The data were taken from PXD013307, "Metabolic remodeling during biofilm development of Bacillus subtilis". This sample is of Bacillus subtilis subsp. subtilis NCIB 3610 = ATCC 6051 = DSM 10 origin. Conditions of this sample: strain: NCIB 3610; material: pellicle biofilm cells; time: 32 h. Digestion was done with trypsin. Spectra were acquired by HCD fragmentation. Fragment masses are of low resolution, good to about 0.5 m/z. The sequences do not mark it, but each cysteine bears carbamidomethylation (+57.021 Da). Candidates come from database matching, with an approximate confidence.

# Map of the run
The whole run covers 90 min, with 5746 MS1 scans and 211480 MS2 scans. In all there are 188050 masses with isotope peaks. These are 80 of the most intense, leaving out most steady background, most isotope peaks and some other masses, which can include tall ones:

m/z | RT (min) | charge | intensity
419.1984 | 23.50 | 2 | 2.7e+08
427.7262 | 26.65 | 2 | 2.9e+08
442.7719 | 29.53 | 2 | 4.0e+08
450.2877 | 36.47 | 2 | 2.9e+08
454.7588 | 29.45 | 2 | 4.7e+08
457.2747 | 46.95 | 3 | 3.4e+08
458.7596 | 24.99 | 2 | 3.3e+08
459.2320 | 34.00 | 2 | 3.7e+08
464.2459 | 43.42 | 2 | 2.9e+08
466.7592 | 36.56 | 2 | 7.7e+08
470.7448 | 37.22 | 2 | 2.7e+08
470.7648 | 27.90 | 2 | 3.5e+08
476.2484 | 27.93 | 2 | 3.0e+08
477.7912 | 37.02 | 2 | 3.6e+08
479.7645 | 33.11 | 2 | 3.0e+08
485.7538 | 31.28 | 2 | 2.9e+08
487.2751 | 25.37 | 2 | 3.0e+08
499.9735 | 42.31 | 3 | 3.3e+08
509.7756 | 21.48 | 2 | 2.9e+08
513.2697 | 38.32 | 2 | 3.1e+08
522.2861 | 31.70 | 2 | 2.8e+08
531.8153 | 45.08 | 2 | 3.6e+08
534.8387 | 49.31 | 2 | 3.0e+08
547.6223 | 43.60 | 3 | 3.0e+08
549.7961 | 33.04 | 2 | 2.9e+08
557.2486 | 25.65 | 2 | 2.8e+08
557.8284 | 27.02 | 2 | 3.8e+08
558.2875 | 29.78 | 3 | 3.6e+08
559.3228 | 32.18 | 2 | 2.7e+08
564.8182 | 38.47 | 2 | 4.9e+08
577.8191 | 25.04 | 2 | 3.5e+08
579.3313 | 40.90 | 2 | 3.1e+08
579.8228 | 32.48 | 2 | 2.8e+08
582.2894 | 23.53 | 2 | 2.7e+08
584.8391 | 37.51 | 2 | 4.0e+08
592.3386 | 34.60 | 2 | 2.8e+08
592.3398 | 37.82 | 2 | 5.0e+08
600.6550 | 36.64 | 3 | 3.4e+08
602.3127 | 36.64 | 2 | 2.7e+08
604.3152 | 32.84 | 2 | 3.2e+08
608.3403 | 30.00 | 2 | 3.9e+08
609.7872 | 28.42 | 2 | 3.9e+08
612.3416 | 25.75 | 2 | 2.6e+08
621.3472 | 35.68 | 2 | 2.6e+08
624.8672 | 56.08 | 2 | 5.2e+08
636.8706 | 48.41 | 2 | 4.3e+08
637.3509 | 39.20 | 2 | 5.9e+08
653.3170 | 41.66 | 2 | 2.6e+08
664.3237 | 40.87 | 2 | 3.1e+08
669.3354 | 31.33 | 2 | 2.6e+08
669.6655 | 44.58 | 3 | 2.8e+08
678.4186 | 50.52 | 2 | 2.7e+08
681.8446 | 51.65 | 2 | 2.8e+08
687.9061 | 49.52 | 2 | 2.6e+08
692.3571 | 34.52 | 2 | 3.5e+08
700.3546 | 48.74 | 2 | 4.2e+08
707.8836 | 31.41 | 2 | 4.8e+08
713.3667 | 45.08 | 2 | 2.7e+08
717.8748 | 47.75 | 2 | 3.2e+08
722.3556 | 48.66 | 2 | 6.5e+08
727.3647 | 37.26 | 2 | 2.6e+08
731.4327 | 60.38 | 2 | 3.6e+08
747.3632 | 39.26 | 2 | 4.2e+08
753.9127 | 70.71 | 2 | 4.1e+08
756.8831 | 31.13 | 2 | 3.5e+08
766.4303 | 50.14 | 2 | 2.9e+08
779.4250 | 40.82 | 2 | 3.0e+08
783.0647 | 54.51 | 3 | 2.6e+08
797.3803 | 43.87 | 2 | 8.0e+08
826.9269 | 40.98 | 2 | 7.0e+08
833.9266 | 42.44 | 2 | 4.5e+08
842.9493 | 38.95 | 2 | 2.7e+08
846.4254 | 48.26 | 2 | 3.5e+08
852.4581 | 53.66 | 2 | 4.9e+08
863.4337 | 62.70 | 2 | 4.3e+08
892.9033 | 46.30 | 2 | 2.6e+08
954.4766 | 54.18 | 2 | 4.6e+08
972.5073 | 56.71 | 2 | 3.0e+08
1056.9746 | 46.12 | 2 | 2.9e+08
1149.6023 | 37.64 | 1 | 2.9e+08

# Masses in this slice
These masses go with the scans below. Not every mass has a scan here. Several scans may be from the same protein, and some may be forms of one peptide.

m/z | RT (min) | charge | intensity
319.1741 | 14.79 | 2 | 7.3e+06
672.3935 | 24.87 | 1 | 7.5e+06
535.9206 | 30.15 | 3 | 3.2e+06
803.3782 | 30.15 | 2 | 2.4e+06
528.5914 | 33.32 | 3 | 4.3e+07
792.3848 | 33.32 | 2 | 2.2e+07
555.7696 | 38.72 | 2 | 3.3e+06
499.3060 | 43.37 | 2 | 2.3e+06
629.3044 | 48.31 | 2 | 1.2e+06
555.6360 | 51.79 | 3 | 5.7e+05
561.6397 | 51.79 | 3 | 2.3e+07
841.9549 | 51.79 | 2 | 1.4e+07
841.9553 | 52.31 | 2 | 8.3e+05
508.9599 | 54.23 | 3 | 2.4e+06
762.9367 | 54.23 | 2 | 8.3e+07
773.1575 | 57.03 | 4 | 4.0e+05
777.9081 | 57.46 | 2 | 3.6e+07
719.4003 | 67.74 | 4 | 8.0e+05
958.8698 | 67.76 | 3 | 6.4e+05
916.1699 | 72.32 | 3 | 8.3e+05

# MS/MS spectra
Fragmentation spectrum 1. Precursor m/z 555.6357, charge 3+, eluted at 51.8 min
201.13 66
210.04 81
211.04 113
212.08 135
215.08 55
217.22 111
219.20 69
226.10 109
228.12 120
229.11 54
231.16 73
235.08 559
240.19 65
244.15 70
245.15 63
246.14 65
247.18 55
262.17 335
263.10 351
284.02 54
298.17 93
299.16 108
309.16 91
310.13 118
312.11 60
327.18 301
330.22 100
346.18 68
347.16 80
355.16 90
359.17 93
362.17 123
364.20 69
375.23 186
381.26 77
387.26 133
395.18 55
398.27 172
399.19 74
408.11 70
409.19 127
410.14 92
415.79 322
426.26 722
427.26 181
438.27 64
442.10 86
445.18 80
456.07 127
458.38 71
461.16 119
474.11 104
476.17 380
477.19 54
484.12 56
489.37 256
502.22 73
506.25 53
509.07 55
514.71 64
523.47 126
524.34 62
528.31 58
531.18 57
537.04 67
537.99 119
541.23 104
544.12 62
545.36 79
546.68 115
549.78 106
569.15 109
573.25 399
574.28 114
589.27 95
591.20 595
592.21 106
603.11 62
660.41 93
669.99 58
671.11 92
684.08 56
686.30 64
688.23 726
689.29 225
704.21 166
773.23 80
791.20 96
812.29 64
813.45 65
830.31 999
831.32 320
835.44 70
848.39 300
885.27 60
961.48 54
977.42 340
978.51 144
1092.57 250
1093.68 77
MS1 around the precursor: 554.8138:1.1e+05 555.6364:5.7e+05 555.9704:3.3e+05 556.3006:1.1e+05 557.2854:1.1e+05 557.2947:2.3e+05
Peaks accounted for:
| m/z | ion |
|---|---|
| 262.17 | y2+ +DK |
| 375.23 | y3+ +L |
| 476.17 | y4+ +T |
| 591.20 | y5+ +D |
| 704.21 | y6+ +L |
| 773.23 | y7+ +S[Dehydrated] |
| 387.26 | y7++ |
| 830.31 | y8+ +G |
| 415.79 | y8++ |
| 977.42 | y9+ +F |
| 489.37 | y9++ |
| 1092.57 | y10+ +D |
| 546.68 | y10++ |
| 669.99 | y12++ +VF |
| 228.12 | b2+ +KV |
| 327.18 | b3+ +V |
| 426.26 | b4+ +V |
| 573.25 | b5+ +F |
| 688.23 | b6+ +D |
| 835.44 | b7+ +F |
| 961.48 | b9+ +GS[Dehydrated] |
| 686.30 | y6-H2O+ |
| 812.29 | y8-H2O+ |
| 210.04 | b2-H2O+ |
| 211.04 | b2-NH3+ |
| 309.16 | b3-H2O+ |
| 310.13 | b3-NH3+ |
| 299.16 | a3+ |
| 398.27 | a4+ |
| 409.19 | b4-NH3+ or b7-H2O++ |
| 549.78 | precursor-H2O+++ |
| 427.26 | b4+ isotope |
| 477.19 | y4+ isotope |
| 574.28 | b5+ isotope |
| 592.21 | y5+ isotope |
| 689.29 | b6+ isotope |
| 831.32 | y8+ isotope |
| 978.51 | y9+ isotope |
| 1093.68 | y10+ isotope |
Putative IDs:
1) KVVVFDFGS[Dehydrated]LDTLDK - 90%
Source protein: Petrobactin-binding protein YclQ (yclQ, P94421)

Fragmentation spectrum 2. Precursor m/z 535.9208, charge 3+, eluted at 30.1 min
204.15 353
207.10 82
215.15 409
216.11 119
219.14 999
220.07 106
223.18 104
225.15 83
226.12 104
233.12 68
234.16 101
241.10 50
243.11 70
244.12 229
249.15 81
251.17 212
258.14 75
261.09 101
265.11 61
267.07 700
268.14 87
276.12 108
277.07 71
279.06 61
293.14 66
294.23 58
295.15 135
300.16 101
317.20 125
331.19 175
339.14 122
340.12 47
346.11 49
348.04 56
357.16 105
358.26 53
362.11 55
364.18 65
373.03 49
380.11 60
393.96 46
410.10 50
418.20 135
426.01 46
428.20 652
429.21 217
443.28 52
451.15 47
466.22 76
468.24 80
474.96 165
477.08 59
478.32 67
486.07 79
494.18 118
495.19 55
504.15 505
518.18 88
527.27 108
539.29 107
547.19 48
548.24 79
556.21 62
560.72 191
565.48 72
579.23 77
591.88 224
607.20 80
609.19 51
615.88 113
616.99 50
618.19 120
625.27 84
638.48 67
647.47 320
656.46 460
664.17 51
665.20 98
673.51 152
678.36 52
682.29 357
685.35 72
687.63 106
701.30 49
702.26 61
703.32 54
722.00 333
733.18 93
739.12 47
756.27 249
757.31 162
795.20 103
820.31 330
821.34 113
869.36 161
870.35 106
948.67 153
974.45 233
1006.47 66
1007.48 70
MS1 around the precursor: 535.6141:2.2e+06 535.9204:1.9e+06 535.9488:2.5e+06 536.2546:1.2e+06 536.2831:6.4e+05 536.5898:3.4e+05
Peaks accounted for:
| m/z | ion |
|---|---|
| 204.15 | y2+ +GK |
| 317.20 | y3+ +I |
| 418.20 | y4+ +T |
| 547.19 | y5+ +E |
| 618.19 | y6+ +A |
| 733.18 | y7+ +D |
| 820.31 | y8+ +S |
| 948.67 | y9+ +K |
| 474.96 | y9++ |
| 548.24 | y10++ +F |
| 591.88 | y11++ +S |
| 656.46 | y12++ +E |
| 722.00 | y13++ +M |
| 295.15 | b2+ +YM |
| 300.16 | y3-NH3+ |
| 647.47 | y12-H2O++ |
| 428.20 | b7-H2O++ |
| 267.07 | a2+ |
| 821.34 | y8+ isotope |
Putative IDs:
1) YMESFKSDAETIGK - 99%
Source protein: Petrobactin-binding protein YclQ (yclQ, P94421)

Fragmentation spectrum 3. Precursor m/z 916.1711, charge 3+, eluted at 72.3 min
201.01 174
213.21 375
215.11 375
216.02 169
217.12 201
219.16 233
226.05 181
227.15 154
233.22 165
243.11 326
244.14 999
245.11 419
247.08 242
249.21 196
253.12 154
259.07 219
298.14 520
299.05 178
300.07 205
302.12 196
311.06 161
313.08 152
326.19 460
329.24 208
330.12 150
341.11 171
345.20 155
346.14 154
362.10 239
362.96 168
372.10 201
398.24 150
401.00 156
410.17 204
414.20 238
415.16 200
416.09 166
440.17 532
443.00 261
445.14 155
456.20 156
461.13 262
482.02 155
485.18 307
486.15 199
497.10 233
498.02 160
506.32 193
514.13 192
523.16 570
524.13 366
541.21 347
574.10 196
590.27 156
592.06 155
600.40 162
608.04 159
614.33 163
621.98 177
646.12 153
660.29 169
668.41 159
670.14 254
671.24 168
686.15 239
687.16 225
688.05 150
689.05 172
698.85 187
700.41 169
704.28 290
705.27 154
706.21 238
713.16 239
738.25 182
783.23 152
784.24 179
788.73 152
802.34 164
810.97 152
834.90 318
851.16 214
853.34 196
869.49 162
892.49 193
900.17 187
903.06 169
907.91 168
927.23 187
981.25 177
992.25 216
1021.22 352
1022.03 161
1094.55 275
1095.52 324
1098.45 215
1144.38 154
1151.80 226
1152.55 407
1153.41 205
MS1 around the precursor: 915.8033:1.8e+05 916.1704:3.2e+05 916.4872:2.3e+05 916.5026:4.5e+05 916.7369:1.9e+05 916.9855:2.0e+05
Peaks accounted for:
| m/z | ion |
|---|---|
| 244.14 | y2+ +PK |
| 414.20 | y4+ +GL |
| 485.18 | y5+ +A |
| 243.11 | y5++ |
| 670.14 | y13++ |
| 784.24 | y15++ +LD |
| 523.16 | y15+++ |
| 834.90 | y16++ +T |
| 992.25 | y19++ +SLD |
| 1151.80 | y22++ +DFG |
| 298.14 | b3+ +VVV |
| 445.14 | b4+ +F |
Putative IDs:
1) VVVFDFGSLDTLDKLGLDDIVAGLPK - 99%
Source protein: Petrobactin-binding protein YclQ (yclQ, P94421)

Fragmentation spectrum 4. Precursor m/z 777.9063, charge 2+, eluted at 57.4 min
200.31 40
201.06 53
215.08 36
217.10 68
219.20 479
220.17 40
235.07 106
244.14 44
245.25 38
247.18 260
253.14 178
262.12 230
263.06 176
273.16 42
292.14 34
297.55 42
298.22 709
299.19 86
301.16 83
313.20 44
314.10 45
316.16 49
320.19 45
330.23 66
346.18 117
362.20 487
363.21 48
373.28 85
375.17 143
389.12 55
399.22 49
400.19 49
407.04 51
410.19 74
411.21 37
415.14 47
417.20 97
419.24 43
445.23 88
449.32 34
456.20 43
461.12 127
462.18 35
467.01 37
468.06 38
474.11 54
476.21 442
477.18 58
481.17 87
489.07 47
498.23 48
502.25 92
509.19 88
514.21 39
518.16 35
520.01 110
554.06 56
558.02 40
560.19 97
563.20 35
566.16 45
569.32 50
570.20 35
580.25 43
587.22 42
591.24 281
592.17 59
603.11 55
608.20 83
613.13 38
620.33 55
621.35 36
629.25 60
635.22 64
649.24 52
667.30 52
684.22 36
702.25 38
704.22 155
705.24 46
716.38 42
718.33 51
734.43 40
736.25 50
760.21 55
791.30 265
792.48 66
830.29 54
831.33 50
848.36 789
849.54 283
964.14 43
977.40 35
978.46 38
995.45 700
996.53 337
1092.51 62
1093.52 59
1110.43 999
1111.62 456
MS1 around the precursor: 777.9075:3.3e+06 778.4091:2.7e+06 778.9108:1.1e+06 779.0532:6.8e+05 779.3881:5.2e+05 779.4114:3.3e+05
Compared with scan 1, this peptide measures about 110.09 Da lighter. Shared peaks include scan 1's y2+, y3+, y4+, y5+ and y6+.
Peaks accounted for:
| m/z | ion |
|---|---|
| 262.12 | y2+ +DK |
| 375.17 | y3+ +L |
| 476.21 | y4+ +T |
| 591.24 | y5+ +D |
| 704.22 | y6+ +L |
| 791.30 | y7+ +S |
| 848.36 | y8+ +G |
| 995.45 | y9+ +F |
| 1110.43 | y10+ +D |
| 298.22 | b3+ +VVV |
| 445.23 | b4+ +F |
| 560.19 | b5+ +D |
| 977.40 | y9-H2O+ |
| 978.46 | y9-NH3+ |
| 1092.51 | y10-H2O+ |
| 417.20 | a4+ |
| 477.18 | y4+ isotope |
| 592.17 | y5+ isotope |
| 705.24 | y6+ isotope |
| 792.48 | y7+ isotope |
| 849.54 | y8+ isotope |
| 996.53 | y9+ isotope |
| 1111.62 | y10+ isotope |
Putative IDs:
1) VVVFDFGSLDTLDK - 99%
Source protein: Petrobactin-binding protein YclQ (yclQ, P94421)

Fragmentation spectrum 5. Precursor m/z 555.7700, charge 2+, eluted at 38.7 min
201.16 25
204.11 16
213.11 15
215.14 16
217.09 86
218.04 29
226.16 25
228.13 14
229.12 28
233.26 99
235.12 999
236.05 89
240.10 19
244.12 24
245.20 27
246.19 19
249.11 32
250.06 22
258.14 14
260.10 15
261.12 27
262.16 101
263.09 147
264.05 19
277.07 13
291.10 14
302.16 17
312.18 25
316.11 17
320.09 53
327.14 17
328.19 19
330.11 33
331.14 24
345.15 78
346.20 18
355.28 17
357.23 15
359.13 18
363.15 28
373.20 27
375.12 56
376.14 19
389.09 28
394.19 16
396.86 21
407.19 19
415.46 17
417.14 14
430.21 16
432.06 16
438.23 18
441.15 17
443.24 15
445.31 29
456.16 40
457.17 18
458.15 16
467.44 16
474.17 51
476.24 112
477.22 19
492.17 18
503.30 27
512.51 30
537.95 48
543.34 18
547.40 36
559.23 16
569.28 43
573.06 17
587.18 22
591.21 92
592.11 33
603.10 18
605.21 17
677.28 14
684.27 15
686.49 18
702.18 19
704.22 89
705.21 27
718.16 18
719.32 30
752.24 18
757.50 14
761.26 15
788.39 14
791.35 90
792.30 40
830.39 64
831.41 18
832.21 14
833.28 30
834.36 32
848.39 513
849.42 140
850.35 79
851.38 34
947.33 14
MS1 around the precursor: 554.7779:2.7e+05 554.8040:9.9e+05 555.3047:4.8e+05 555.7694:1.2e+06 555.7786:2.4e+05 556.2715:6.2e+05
Against scan 4, the neutral mass is about 444.27 Da lighter. Shared peaks include scan 4's y2+, y3+, y4+, y5+, y6+, y7+ and y8+.
Peaks accounted for:
| m/z | ion |
|---|---|
| 262.16 | y2+ +DK |
| 375.12 | y3+ +L |
| 476.24 | y4+ +T |
| 591.21 | y5+ +D |
| 704.22 | y6+ +L |
| 791.35 | y7+ +S |
| 848.39 | y8+ +G |
| 263.09 | b2+ +DF |
| 320.09 | b3+ +G |
| 244.12 | y2-H2O+ |
| 830.39 | y8-H2O+ |
| 389.09 | b4-H2O+ |
| 235.12 | a2+ |
| 376.14 | y3+ isotope |
| 477.22 | y4+ isotope |
| 592.11 | y5+ isotope |
| 705.21 | y6+ isotope |
| 792.30 | y7+ isotope |
| 831.41 | y8-H2O+ isotope |
Putative IDs:
1) DFGSLDTLDK - 99%
Source protein: Petrobactin-binding protein YclQ (yclQ, P94421)

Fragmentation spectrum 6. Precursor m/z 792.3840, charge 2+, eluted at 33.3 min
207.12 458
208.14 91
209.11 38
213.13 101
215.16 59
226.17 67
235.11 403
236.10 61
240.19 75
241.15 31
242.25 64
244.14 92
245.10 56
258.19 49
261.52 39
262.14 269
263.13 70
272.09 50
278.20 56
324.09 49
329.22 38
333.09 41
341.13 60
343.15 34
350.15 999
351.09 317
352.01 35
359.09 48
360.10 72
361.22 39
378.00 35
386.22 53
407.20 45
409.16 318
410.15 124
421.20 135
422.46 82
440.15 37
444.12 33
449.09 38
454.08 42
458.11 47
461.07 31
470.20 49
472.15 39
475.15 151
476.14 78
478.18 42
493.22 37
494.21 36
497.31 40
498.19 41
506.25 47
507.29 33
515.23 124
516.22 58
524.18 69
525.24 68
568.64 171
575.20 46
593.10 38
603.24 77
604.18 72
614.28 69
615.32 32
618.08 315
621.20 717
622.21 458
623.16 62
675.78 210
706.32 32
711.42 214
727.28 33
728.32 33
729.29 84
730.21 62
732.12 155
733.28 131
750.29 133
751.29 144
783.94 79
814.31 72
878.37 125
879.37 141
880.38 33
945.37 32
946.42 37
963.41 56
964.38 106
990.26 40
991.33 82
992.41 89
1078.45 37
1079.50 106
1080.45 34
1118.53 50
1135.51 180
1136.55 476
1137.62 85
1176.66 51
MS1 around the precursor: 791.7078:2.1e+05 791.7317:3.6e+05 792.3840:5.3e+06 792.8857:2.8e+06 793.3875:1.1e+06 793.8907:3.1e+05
Peaks accounted for:
| m/z | ion |
|---|---|
| 262.14 | y2+ +DK |
| 409.16 | y3+ +F |
| 524.18 | y4+ +D |
| 621.20 | y5+ +P |
| 750.29 | y6+ +E |
| 878.37 | y7+ +K |
| 991.33 | y8+ +L |
| 1078.45 | y9+ +S |
| 1135.51 | y10+ +G |
| 618.08 | y11++ +V |
| 675.78 | y12++ +D |
| 235.11 | b2+ +YA |
| 350.15 | b3+ +D |
| 449.09 | b4+ +V |
| 706.32 | b7+ +GSL |
| 963.41 | b9+ +KE |
| 244.14 | y2-H2O+ |
| 603.24 | y5-H2O+ |
| 1118.53 | y10-NH3+ |
| 575.20 | b6-H2O+ |
| 945.37 | b9-H2O+ |
| 946.42 | b9-NH3+ |
| 207.12 | a2+ |
| 421.20 | a4+ |
| 478.18 | a5+ |
| 351.09 | b3+ isotope |
| 410.15 | y3+ isotope |
Putative IDs:
1) YADVGSLKEPDFDK - 99%
Source protein: Petrobactin-binding protein YclQ (yclQ, P94421)

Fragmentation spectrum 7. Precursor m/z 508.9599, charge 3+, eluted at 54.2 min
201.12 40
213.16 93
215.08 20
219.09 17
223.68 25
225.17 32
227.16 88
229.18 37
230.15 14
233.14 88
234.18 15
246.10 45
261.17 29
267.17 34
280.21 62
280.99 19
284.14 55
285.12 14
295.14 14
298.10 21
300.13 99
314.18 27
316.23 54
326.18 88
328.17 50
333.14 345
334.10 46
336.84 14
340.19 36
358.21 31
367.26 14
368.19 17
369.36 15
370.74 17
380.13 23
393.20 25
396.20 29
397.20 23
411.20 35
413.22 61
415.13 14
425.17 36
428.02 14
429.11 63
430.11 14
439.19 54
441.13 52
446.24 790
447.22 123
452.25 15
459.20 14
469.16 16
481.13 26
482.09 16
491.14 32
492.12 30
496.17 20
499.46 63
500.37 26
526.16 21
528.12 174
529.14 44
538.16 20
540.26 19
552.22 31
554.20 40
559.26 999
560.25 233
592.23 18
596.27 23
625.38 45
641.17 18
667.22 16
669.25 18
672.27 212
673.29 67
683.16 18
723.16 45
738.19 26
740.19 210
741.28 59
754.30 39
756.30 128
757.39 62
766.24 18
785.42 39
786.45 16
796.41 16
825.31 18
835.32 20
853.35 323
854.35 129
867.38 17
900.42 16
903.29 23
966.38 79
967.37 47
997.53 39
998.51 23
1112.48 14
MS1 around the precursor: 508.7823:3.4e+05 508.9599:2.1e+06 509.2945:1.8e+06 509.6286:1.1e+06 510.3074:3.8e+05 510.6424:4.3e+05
Peaks accounted for:
| m/z | ion |
|---|---|
| 246.10 | y2+ +AR |
| 333.14 | y3+ +S |
| 446.24 | y4+ +I |
| 559.26 | y5+ +I |
| 672.27 | y6+ +I |
| 785.42 | y7+ +L |
| 393.20 | y7++ |
| 997.53 | y9+ +PD |
| 499.46 | y9++ |
| 300.13 | b3+ +VAE |
| 413.22 | b4+ +L |
| 528.12 | b5+ +D |
| 625.38 | b6+ +P |
| 740.19 | b7+ +D |
| 853.35 | b8+ +L |
| 966.38 | b9+ +I |
| 447.22 | y4+ isotope |
| 529.14 | b5+ isotope |
| 560.25 | y5+ isotope |
| 673.29 | y6+ isotope |
| 741.28 | b7+ isotope |
| 786.45 | y7+ isotope |
| 854.35 | b8+ isotope |
| 967.37 | b9+ isotope |
| 998.51 | y9+ isotope |
Putative IDs:
1) VAELDPDLIIISAR - 99%
Source protein: Petrobactin-binding protein YclQ (yclQ, P94421)

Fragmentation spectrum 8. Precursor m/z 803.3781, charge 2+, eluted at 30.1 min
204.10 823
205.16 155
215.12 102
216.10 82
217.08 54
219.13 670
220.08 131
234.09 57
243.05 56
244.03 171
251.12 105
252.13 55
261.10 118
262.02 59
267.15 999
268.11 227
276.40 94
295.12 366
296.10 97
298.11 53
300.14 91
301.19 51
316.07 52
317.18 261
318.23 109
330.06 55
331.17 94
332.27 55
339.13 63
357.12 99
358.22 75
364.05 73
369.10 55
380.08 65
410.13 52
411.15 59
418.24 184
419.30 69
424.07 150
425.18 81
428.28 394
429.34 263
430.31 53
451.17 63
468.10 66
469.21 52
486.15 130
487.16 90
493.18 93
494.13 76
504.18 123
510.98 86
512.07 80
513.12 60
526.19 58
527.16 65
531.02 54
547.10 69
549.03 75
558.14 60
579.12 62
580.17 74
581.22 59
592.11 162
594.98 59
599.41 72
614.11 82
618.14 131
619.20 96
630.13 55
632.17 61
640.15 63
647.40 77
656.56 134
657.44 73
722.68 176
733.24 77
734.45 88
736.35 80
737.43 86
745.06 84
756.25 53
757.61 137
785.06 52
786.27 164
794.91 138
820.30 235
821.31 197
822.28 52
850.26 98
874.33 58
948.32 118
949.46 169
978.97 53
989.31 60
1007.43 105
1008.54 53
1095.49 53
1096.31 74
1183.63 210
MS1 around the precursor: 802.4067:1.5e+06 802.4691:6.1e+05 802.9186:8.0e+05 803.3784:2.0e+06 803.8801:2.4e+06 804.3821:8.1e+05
Same neutral mass as scan 2, in a different charge state and at about the same time. Recurring here: scan 2's b2+, y2+, y3+, y4+, y7+, y8+, y9+ and y12++.
Peaks accounted for:
| m/z | ion |
|---|---|
| 204.10 | y2+ +GK |
| 317.18 | y3+ +I |
| 418.24 | y4+ +T |
| 733.24 | y7+ +DAE |
| 820.30 | y8+ +S |
| 948.32 | y9+ +K |
| 1095.49 | y10+ +F |
| 656.56 | y12++ +ES |
| 295.12 | b2+ +YM |
| 424.07 | b3+ +E |
| 786.27 | b6+ +SFK |
| 300.14 | y3-NH3+ |
| 493.18 | b4-H2O+ |
| 640.15 | b5-H2O+ |
| 428.28 | b7-H2O++ |
| 267.15 | a2+ |
| 630.13 | a5+ |
| 419.30 | y4+ isotope |
Putative IDs:
1) YMESFKSDAETIGK - 99%
Source protein: Petrobactin-binding protein YclQ (yclQ, P94421)

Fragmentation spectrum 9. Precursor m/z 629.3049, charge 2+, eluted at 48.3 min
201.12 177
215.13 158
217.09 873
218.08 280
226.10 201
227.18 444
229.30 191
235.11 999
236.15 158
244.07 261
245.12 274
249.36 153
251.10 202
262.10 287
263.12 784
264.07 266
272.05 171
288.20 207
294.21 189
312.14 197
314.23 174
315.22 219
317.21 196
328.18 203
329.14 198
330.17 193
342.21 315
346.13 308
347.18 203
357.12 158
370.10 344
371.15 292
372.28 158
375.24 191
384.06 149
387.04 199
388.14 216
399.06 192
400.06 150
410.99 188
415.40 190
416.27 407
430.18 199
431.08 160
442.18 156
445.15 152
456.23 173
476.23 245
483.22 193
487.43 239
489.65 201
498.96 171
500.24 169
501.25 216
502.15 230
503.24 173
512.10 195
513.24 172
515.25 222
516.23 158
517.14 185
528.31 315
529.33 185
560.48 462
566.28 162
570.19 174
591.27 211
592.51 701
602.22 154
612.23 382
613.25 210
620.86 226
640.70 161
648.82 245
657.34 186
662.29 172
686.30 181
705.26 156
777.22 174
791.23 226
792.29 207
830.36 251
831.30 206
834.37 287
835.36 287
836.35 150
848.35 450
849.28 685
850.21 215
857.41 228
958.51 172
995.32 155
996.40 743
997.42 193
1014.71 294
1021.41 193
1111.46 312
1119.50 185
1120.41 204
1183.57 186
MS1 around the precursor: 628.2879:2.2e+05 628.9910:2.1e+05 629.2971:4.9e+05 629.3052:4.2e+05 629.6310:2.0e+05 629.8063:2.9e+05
Compared with scan 5, the neutral mass is about 147.07 Da heavier. Recurring here: that scan's y2+, y3+, y4+, y5+ and y8+.
Peaks accounted for:
| m/z | ion |
|---|---|
| 262.10 | y2+ +DK |
| 375.24 | y3+ +L |
| 476.23 | y4+ +T |
| 591.27 | y5+ +D |
| 848.35 | y8+ +GSL |
| 263.12 | b2+ +FD |
| 996.40 | b9+ |
| 1111.46 | b10+ +D |
| 244.07 | y2-H2O+ |
| 686.30 | y6-H2O+ |
| 830.36 | y8-H2O+ |
| 235.11 | a2+ |
| 245.12 | y2-NH3+ or b2-H2O+ |
| 997.42 | b9+ isotope |
Putative IDs:
1) FDFGSLDTLDK - 99%
Source protein: Petrobactin-binding protein YclQ (yclQ, P94421)

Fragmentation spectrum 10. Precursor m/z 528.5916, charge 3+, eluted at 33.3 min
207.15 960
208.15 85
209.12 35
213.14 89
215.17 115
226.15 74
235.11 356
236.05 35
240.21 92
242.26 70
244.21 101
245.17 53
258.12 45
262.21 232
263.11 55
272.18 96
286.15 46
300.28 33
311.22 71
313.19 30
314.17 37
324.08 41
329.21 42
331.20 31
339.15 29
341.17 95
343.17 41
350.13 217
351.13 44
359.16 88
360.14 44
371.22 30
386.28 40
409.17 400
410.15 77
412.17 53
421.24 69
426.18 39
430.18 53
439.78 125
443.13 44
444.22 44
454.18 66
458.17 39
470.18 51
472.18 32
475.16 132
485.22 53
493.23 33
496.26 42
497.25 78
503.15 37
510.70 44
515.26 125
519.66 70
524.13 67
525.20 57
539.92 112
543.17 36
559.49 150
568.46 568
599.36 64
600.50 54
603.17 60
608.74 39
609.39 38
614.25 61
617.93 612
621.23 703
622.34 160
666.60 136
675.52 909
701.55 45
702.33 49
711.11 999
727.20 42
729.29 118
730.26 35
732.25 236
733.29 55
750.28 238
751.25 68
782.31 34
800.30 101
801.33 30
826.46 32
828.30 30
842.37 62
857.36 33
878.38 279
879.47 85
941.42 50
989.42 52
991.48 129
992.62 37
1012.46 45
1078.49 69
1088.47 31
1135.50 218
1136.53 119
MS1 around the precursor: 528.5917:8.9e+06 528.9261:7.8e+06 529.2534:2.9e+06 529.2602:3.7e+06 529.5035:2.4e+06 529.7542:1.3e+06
The same neutral mass as scan 6, in a different charge state and at about the same time. The peaks in common include that scan's y5+, y6+, y7+, y8+, y9+, y10+, y11++ and y12++.
Peaks accounted for:
| m/z | ion |
|---|---|
| 262.21 | y2+ +DK |
| 409.17 | y3+ +F |
| 524.13 | y4+ +D |
| 621.23 | y5+ +P |
| 750.28 | y6+ +E |
| 878.38 | y7+ +K |
| 439.78 | y7++ |
| 991.48 | y8+ +L |
| 496.26 | y8++ |
| 1078.49 | y9+ +S |
| 539.92 | y9++ |
| 1135.50 | y10+ +G |
| 568.46 | y10++ |
| 617.93 | y11++ +V |
| 675.52 | y12++ +D |
| 711.11 | y13++ +A |
| 235.11 | b2+ +YA |
| 350.13 | b3+ +D |
| 732.25 | y6-H2O+ |
| 559.49 | y10-H2O++ |
| 207.15 | a2+ |
| 351.13 | b3+ isotope |
| 410.15 | y3+ isotope |
| 622.34 | y5+ isotope |
| 751.25 | y6+ isotope |
| 879.47 | y7+ isotope |
| 992.62 | y8+ isotope |
| 1136.53 | y10+ isotope |
Putative IDs:
1) YADVGSLKEPDFDK - 99%
Source protein: Petrobactin-binding protein YclQ (yclQ, P94421)

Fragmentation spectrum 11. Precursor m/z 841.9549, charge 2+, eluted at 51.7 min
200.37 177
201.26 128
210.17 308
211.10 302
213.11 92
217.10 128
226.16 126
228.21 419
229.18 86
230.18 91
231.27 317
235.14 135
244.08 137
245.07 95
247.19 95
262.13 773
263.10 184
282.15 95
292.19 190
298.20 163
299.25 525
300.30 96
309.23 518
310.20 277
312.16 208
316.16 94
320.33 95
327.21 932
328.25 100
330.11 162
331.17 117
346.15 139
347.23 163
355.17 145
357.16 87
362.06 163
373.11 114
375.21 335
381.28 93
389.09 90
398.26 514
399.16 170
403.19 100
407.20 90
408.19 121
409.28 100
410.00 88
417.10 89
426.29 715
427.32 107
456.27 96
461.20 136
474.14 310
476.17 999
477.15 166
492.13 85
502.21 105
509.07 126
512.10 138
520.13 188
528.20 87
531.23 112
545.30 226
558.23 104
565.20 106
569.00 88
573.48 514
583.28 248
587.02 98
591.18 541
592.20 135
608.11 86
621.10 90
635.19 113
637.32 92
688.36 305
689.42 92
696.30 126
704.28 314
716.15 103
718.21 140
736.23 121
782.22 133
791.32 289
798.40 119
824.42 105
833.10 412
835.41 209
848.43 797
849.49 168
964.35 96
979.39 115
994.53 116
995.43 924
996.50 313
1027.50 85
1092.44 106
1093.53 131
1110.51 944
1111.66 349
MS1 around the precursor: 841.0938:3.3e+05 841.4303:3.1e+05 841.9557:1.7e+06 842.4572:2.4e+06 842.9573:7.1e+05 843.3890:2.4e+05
Relative to scan 1, the neutral mass is about 18.01 Da heavier. Shared peaks include scan 1's b5+, b6+, b7+, y2+, y3+, y4+, y5+ and y6+. Shifted by that mass: that scan's y7+ to 791.32, y8+ to 848.43, y9+ to 995.43, y10+ to 1110.51.
Peaks accounted for:
| m/z | ion |
|---|---|
| 262.13 | y2+ +DK |
| 375.21 | y3+ +L |
| 476.17 | y4+ +T |
| 591.18 | y5+ +D |
| 704.28 | y6+ +L |
| 791.32 | y7+ +S |
| 848.43 | y8+ +G |
| 995.43 | y9+ +F |
| 1110.51 | y10+ +D |
| 228.21 | b2+ +KV |
| 327.21 | b3+ +V |
| 426.29 | b4+ +V |
| 573.48 | b5+ +F |
| 688.36 | b6+ +D |
| 835.41 | b7+ +F |
| 244.08 | y2-H2O+ |
| 357.16 | y3-H2O+ |
| 210.17 | b2-H2O+ |
| 309.23 | b3-H2O+ |
| 408.19 | b4-H2O+ |
| 299.25 | a3+ |
| 398.26 | a4+ |
| 833.10 | precursor-H2O++ |
| 427.32 | b4+ isotope |
| 477.15 | y4+ isotope |
| 592.20 | y5+ isotope |
| 689.42 | b6+ isotope |
| 849.49 | y8+ isotope |
| 996.50 | y9+ isotope |
| 1111.66 | y10+ isotope |
Putative IDs:
1) KVVVFDFGSLDTLDK - 99%
Source protein: Petrobactin-binding protein YclQ (yclQ, P94421)

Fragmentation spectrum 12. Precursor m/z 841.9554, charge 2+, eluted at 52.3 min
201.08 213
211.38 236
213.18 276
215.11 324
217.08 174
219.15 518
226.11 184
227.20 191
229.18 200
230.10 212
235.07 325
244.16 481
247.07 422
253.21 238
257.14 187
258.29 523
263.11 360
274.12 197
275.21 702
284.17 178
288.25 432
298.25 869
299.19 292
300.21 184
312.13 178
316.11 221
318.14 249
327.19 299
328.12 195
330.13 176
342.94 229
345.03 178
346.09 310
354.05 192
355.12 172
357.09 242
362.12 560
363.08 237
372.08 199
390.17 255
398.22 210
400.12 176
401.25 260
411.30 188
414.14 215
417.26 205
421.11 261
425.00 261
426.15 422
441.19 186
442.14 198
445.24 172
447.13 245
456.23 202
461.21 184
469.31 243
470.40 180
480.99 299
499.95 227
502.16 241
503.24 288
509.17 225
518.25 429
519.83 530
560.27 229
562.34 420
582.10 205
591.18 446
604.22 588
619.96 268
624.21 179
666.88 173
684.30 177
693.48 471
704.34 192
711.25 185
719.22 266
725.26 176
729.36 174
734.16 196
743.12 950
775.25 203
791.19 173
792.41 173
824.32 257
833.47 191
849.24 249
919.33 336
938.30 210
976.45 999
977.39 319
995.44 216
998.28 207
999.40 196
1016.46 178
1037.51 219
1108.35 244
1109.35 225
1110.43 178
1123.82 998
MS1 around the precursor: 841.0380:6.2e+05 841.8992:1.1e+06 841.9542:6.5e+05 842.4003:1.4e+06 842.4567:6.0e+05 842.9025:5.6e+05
Peaks accounted for: none
Putative IDs: unknown

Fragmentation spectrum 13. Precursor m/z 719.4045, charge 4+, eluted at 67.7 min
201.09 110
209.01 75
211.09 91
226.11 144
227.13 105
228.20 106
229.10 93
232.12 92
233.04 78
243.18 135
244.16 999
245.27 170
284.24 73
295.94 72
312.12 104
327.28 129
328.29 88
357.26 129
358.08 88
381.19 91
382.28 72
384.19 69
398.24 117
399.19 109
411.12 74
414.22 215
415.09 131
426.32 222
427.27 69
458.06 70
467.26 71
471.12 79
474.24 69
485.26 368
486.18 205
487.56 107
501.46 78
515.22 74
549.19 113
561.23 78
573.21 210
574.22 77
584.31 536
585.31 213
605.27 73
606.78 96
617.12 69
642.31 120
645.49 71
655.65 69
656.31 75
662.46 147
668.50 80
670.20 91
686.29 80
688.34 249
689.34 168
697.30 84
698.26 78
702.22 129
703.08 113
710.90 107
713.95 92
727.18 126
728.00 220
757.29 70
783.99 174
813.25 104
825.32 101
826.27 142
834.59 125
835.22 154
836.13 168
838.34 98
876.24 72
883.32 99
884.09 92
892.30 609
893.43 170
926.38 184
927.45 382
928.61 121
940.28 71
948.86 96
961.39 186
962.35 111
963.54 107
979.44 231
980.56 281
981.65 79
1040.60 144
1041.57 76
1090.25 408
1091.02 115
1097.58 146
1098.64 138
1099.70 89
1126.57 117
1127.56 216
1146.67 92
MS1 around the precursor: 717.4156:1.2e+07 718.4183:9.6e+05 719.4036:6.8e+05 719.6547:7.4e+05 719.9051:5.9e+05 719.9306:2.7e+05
Relative to scan 3, this peptide measures about 128.10 Da heavier. The peaks in common include scan 3's y2+, y4+, y5+, y15++ and y16++. Moved by the same mass: that scan's b3+ to 426.32 (b4+ here).
Peaks accounted for:
| m/z | ion |
|---|---|
| 244.16 | y2+ +PK |
| 357.26 | y3+ +L |
| 414.22 | y4+ +G |
| 485.26 | y5+ +A |
| 584.31 | y6+ +V |
| 697.30 | y7+ +I |
| 927.45 | y9+ +DD |
| 1040.60 | y10+ +L |
| 1097.58 | y11+ +G |
| 783.99 | y15++ |
| 834.59 | y16++ +T |
| 228.20 | b2+ +KV |
| 327.28 | b3+ +V |
| 426.32 | b4+ +V |
| 688.34 | b6+ +FD |
| 979.44 | b9+ +FGS |
| 226.11 | y2-H2O+ |
| 467.26 | y5-H2O+ |
| 211.09 | b2-NH3+ |
| 892.30 | y17++ or b8+ |
| 427.27 | b4+ isotope |
| 585.31 | y6+ isotope |
| 928.61 | y9+ isotope |
| 1041.57 | y10+ isotope |
Putative IDs:
1) KVVVFDFGSLDTLDKLGLDDIVAGLPK - 99%
Source protein: Petrobactin-binding protein YclQ (yclQ, P94421)

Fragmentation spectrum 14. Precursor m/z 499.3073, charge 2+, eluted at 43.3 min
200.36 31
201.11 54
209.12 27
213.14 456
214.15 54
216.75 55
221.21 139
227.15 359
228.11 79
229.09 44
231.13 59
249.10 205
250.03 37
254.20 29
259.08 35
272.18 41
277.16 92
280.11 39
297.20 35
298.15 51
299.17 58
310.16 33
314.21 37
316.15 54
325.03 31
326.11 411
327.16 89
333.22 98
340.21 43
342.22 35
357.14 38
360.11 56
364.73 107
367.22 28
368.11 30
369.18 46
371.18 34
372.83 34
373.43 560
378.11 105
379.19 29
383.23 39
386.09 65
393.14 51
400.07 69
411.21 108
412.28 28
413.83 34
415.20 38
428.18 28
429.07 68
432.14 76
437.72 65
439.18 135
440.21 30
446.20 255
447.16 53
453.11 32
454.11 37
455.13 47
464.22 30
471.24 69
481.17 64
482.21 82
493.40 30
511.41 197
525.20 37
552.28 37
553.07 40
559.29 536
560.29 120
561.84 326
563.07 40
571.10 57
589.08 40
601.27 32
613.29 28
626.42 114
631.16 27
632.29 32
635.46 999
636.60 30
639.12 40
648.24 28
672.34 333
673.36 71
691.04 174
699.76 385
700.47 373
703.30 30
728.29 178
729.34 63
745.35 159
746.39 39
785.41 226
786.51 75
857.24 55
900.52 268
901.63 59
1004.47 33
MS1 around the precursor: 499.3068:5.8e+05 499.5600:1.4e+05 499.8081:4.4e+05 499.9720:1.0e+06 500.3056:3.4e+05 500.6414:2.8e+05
Against scan 7, the neutral mass is about 527.26 Da lighter. The peaks in common include that scan's y3+, y4+, y5+, y6+ and y7+. Moved by the same mass: that scan's b7+ to 213.14 (b2+ here), b8+ to 326.11 (b3+ here), b9+ to 439.18 (b4+ here).
Peaks accounted for:
| m/z | ion |
|---|---|
| 333.22 | y3+ +SAR |
| 446.20 | y4+ +I |
| 559.29 | y5+ +I |
| 672.34 | y6+ +I |
| 785.41 | y7+ +L |
| 900.52 | y8+ +D |
| 213.14 | b2+ +PD |
| 326.11 | b3+ +L |
| 439.18 | b4+ +I |
| 552.28 | b5+ +I |
| 316.15 | y3-NH3+ |
| 428.18 | y4-H2O+ |
| 298.15 | a3+ |
| 411.21 | a4+ |
| 440.21 | b4+ isotope |
| 447.16 | y4+ isotope |
| 560.29 | y5+ isotope |
| 673.36 | y6+ isotope |
| 786.51 | y7+ isotope |
| 901.63 | y8+ isotope |
Putative IDs:
1) PDLIIISAR - 99%
Source protein: Petrobactin-binding protein YclQ (yclQ, P94421)

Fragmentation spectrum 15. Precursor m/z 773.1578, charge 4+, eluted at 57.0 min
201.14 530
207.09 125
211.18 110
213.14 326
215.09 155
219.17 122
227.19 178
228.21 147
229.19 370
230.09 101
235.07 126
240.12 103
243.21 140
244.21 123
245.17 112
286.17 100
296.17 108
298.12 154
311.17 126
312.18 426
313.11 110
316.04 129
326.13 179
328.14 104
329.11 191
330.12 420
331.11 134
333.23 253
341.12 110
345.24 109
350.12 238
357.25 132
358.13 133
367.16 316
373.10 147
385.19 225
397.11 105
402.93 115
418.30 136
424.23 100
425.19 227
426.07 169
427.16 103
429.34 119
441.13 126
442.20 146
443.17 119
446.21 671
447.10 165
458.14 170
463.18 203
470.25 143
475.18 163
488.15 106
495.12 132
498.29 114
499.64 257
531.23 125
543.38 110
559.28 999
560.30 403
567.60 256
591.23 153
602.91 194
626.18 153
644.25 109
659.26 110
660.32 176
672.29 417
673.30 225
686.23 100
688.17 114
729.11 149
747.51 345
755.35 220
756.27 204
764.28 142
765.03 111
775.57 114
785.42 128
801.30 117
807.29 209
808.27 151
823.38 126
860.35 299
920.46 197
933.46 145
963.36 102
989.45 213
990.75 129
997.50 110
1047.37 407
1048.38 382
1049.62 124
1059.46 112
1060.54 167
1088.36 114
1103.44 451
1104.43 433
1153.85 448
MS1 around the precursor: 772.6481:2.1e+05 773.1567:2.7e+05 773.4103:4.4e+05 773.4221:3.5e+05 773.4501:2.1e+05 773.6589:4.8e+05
Compared with scan 6, the neutral mass is about 1505.85 Da heavier. The peaks in common include scan 6's b2+, b3+ and b9+.
Peaks accounted for:
| m/z | ion |
|---|---|
| 333.23 | y3+ +SAR |
| 446.21 | y4+ +I |
| 559.28 | y5+ +I |
| 672.29 | y6+ +I |
| 785.42 | y7+ +L |
| 997.50 | y9+ +PD |
| 235.07 | b2+ +YA |
| 350.12 | b3+ +D |
| 963.36 | b9+ |
| 1060.54 | b10+ +P |
| 989.45 | b18++ |
| 1047.37 | b19++ +D |
| 488.15 | b5-H2O+ |
| 207.09 | a2+ |
| 447.10 | y4+ isotope |
| 560.30 | y5+ isotope |
| 673.30 | y6+ isotope |
Putative IDs:
1) YADVGSLKEPDFDKVAELDPDLIIISAR - 90%
Source protein: Petrobactin-binding protein YclQ (yclQ, P94421)

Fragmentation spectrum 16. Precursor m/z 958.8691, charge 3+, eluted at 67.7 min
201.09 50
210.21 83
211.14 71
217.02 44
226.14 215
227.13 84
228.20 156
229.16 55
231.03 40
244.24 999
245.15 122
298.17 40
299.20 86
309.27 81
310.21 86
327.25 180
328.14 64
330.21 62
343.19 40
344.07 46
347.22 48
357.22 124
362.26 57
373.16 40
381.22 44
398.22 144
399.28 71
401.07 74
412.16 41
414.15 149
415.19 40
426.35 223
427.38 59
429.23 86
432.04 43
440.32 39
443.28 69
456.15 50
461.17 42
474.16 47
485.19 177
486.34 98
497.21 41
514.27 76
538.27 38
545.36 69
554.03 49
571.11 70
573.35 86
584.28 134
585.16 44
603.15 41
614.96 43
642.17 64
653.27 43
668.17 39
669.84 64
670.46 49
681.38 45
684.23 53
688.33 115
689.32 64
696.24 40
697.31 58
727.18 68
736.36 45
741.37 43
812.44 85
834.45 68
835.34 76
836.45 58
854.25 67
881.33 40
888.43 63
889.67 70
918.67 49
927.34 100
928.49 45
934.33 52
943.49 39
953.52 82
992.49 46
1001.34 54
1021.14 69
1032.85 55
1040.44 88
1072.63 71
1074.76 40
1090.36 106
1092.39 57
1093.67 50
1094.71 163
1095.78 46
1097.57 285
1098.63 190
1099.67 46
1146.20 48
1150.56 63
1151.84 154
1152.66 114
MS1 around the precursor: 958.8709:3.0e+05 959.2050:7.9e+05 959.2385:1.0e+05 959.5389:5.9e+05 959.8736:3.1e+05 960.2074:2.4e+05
The same neutral mass as scan 13, in a different charge state and at about the same time. The peaks in common include scan 13's y3+, y4+, y5+, y6+, y7+, y9+, y10+ and y11+.
Peaks accounted for:
| m/z | ion |
|---|---|
| 244.24 | y2+ +PK |
| 357.22 | y3+ +L |
| 414.15 | y4+ +G |
| 485.19 | y5+ +A |
| 584.28 | y6+ +V |
| 697.31 | y7+ +I |
| 812.44 | y8+ +D |
| 927.34 | y9+ +D |
| 1040.44 | y10+ +L |
| 1097.57 | y11+ +G |
| 1151.84 | y22++ |
| 228.20 | b2+ +KV |
| 327.25 | b3+ +V |
| 426.35 | b4+ +V |
| 573.35 | b5+ +F |
| 688.33 | b6+ +D |
| 835.34 | b7+ +F |
| 226.14 | y2-H2O+ |
| 210.21 | b2-H2O+ |
| 309.27 | b3-H2O+ |
| 310.21 | b3-NH3+ |
| 299.20 | a3+ |
| 415.19 | y4+ isotope |
| 427.38 | b4+ isotope |
| 585.16 | y6+ isotope |
| 689.32 | b6+ isotope |
| 928.49 | y9+ isotope |
| 1098.63 | y11+ isotope |
Putative IDs:
1) KVVVFDFGSLDTLDKLGLDDIVAGLPK - 99%
Source protein: Petrobactin-binding protein YclQ (yclQ, P94421)

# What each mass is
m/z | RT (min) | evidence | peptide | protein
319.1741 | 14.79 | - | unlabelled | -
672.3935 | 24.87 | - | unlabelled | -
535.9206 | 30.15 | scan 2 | YMESFKSDAETIGK | yclQ
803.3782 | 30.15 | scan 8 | YMESFKSDAETIGK | yclQ
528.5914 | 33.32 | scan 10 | YADVGSLKEPDFDK | yclQ
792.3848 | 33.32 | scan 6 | YADVGSLKEPDFDK | yclQ
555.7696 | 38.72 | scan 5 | DFGSLDTLDK | yclQ
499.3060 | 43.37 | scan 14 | PDLIIISAR | yclQ
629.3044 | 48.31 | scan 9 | FDFGSLDTLDK | yclQ
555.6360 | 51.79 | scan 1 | KVVVFDFGS[Dehydrated]LDTLDK | yclQ
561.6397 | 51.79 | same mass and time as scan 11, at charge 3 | KVVVFDFGSLDTLDK | yclQ
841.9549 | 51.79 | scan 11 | KVVVFDFGSLDTLDK | yclQ
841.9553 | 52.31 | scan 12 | unlabelled | -
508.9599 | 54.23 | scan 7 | VAELDPDLIIISAR | yclQ
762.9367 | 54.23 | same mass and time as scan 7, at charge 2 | VAELDPDLIIISAR | yclQ
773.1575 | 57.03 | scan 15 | YADVGSLKEPDFDKVAELDPDLIIISAR | yclQ
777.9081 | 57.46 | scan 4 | VVVFDFGSLDTLDK | yclQ
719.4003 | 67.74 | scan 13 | KVVVFDFGSLDTLDKLGLDDIVAGLPK | yclQ
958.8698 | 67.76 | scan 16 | KVVVFDFGSLDTLDKLGLDDIVAGLPK | yclQ
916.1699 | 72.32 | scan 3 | VVVFDFGSLDTLDKLGLDDIVAGLPK | yclQ

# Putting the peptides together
- Scans 1, 2, 3, 4, 5, 6, 7, 8, 9, 10, 11, 13, 14, 15 and 16: 11 peptides of Petrobactin-binding protein YclQ (yclQ, P94421). These scans cover residues 56-82, 97-124 and 148-161 of its 317 residues.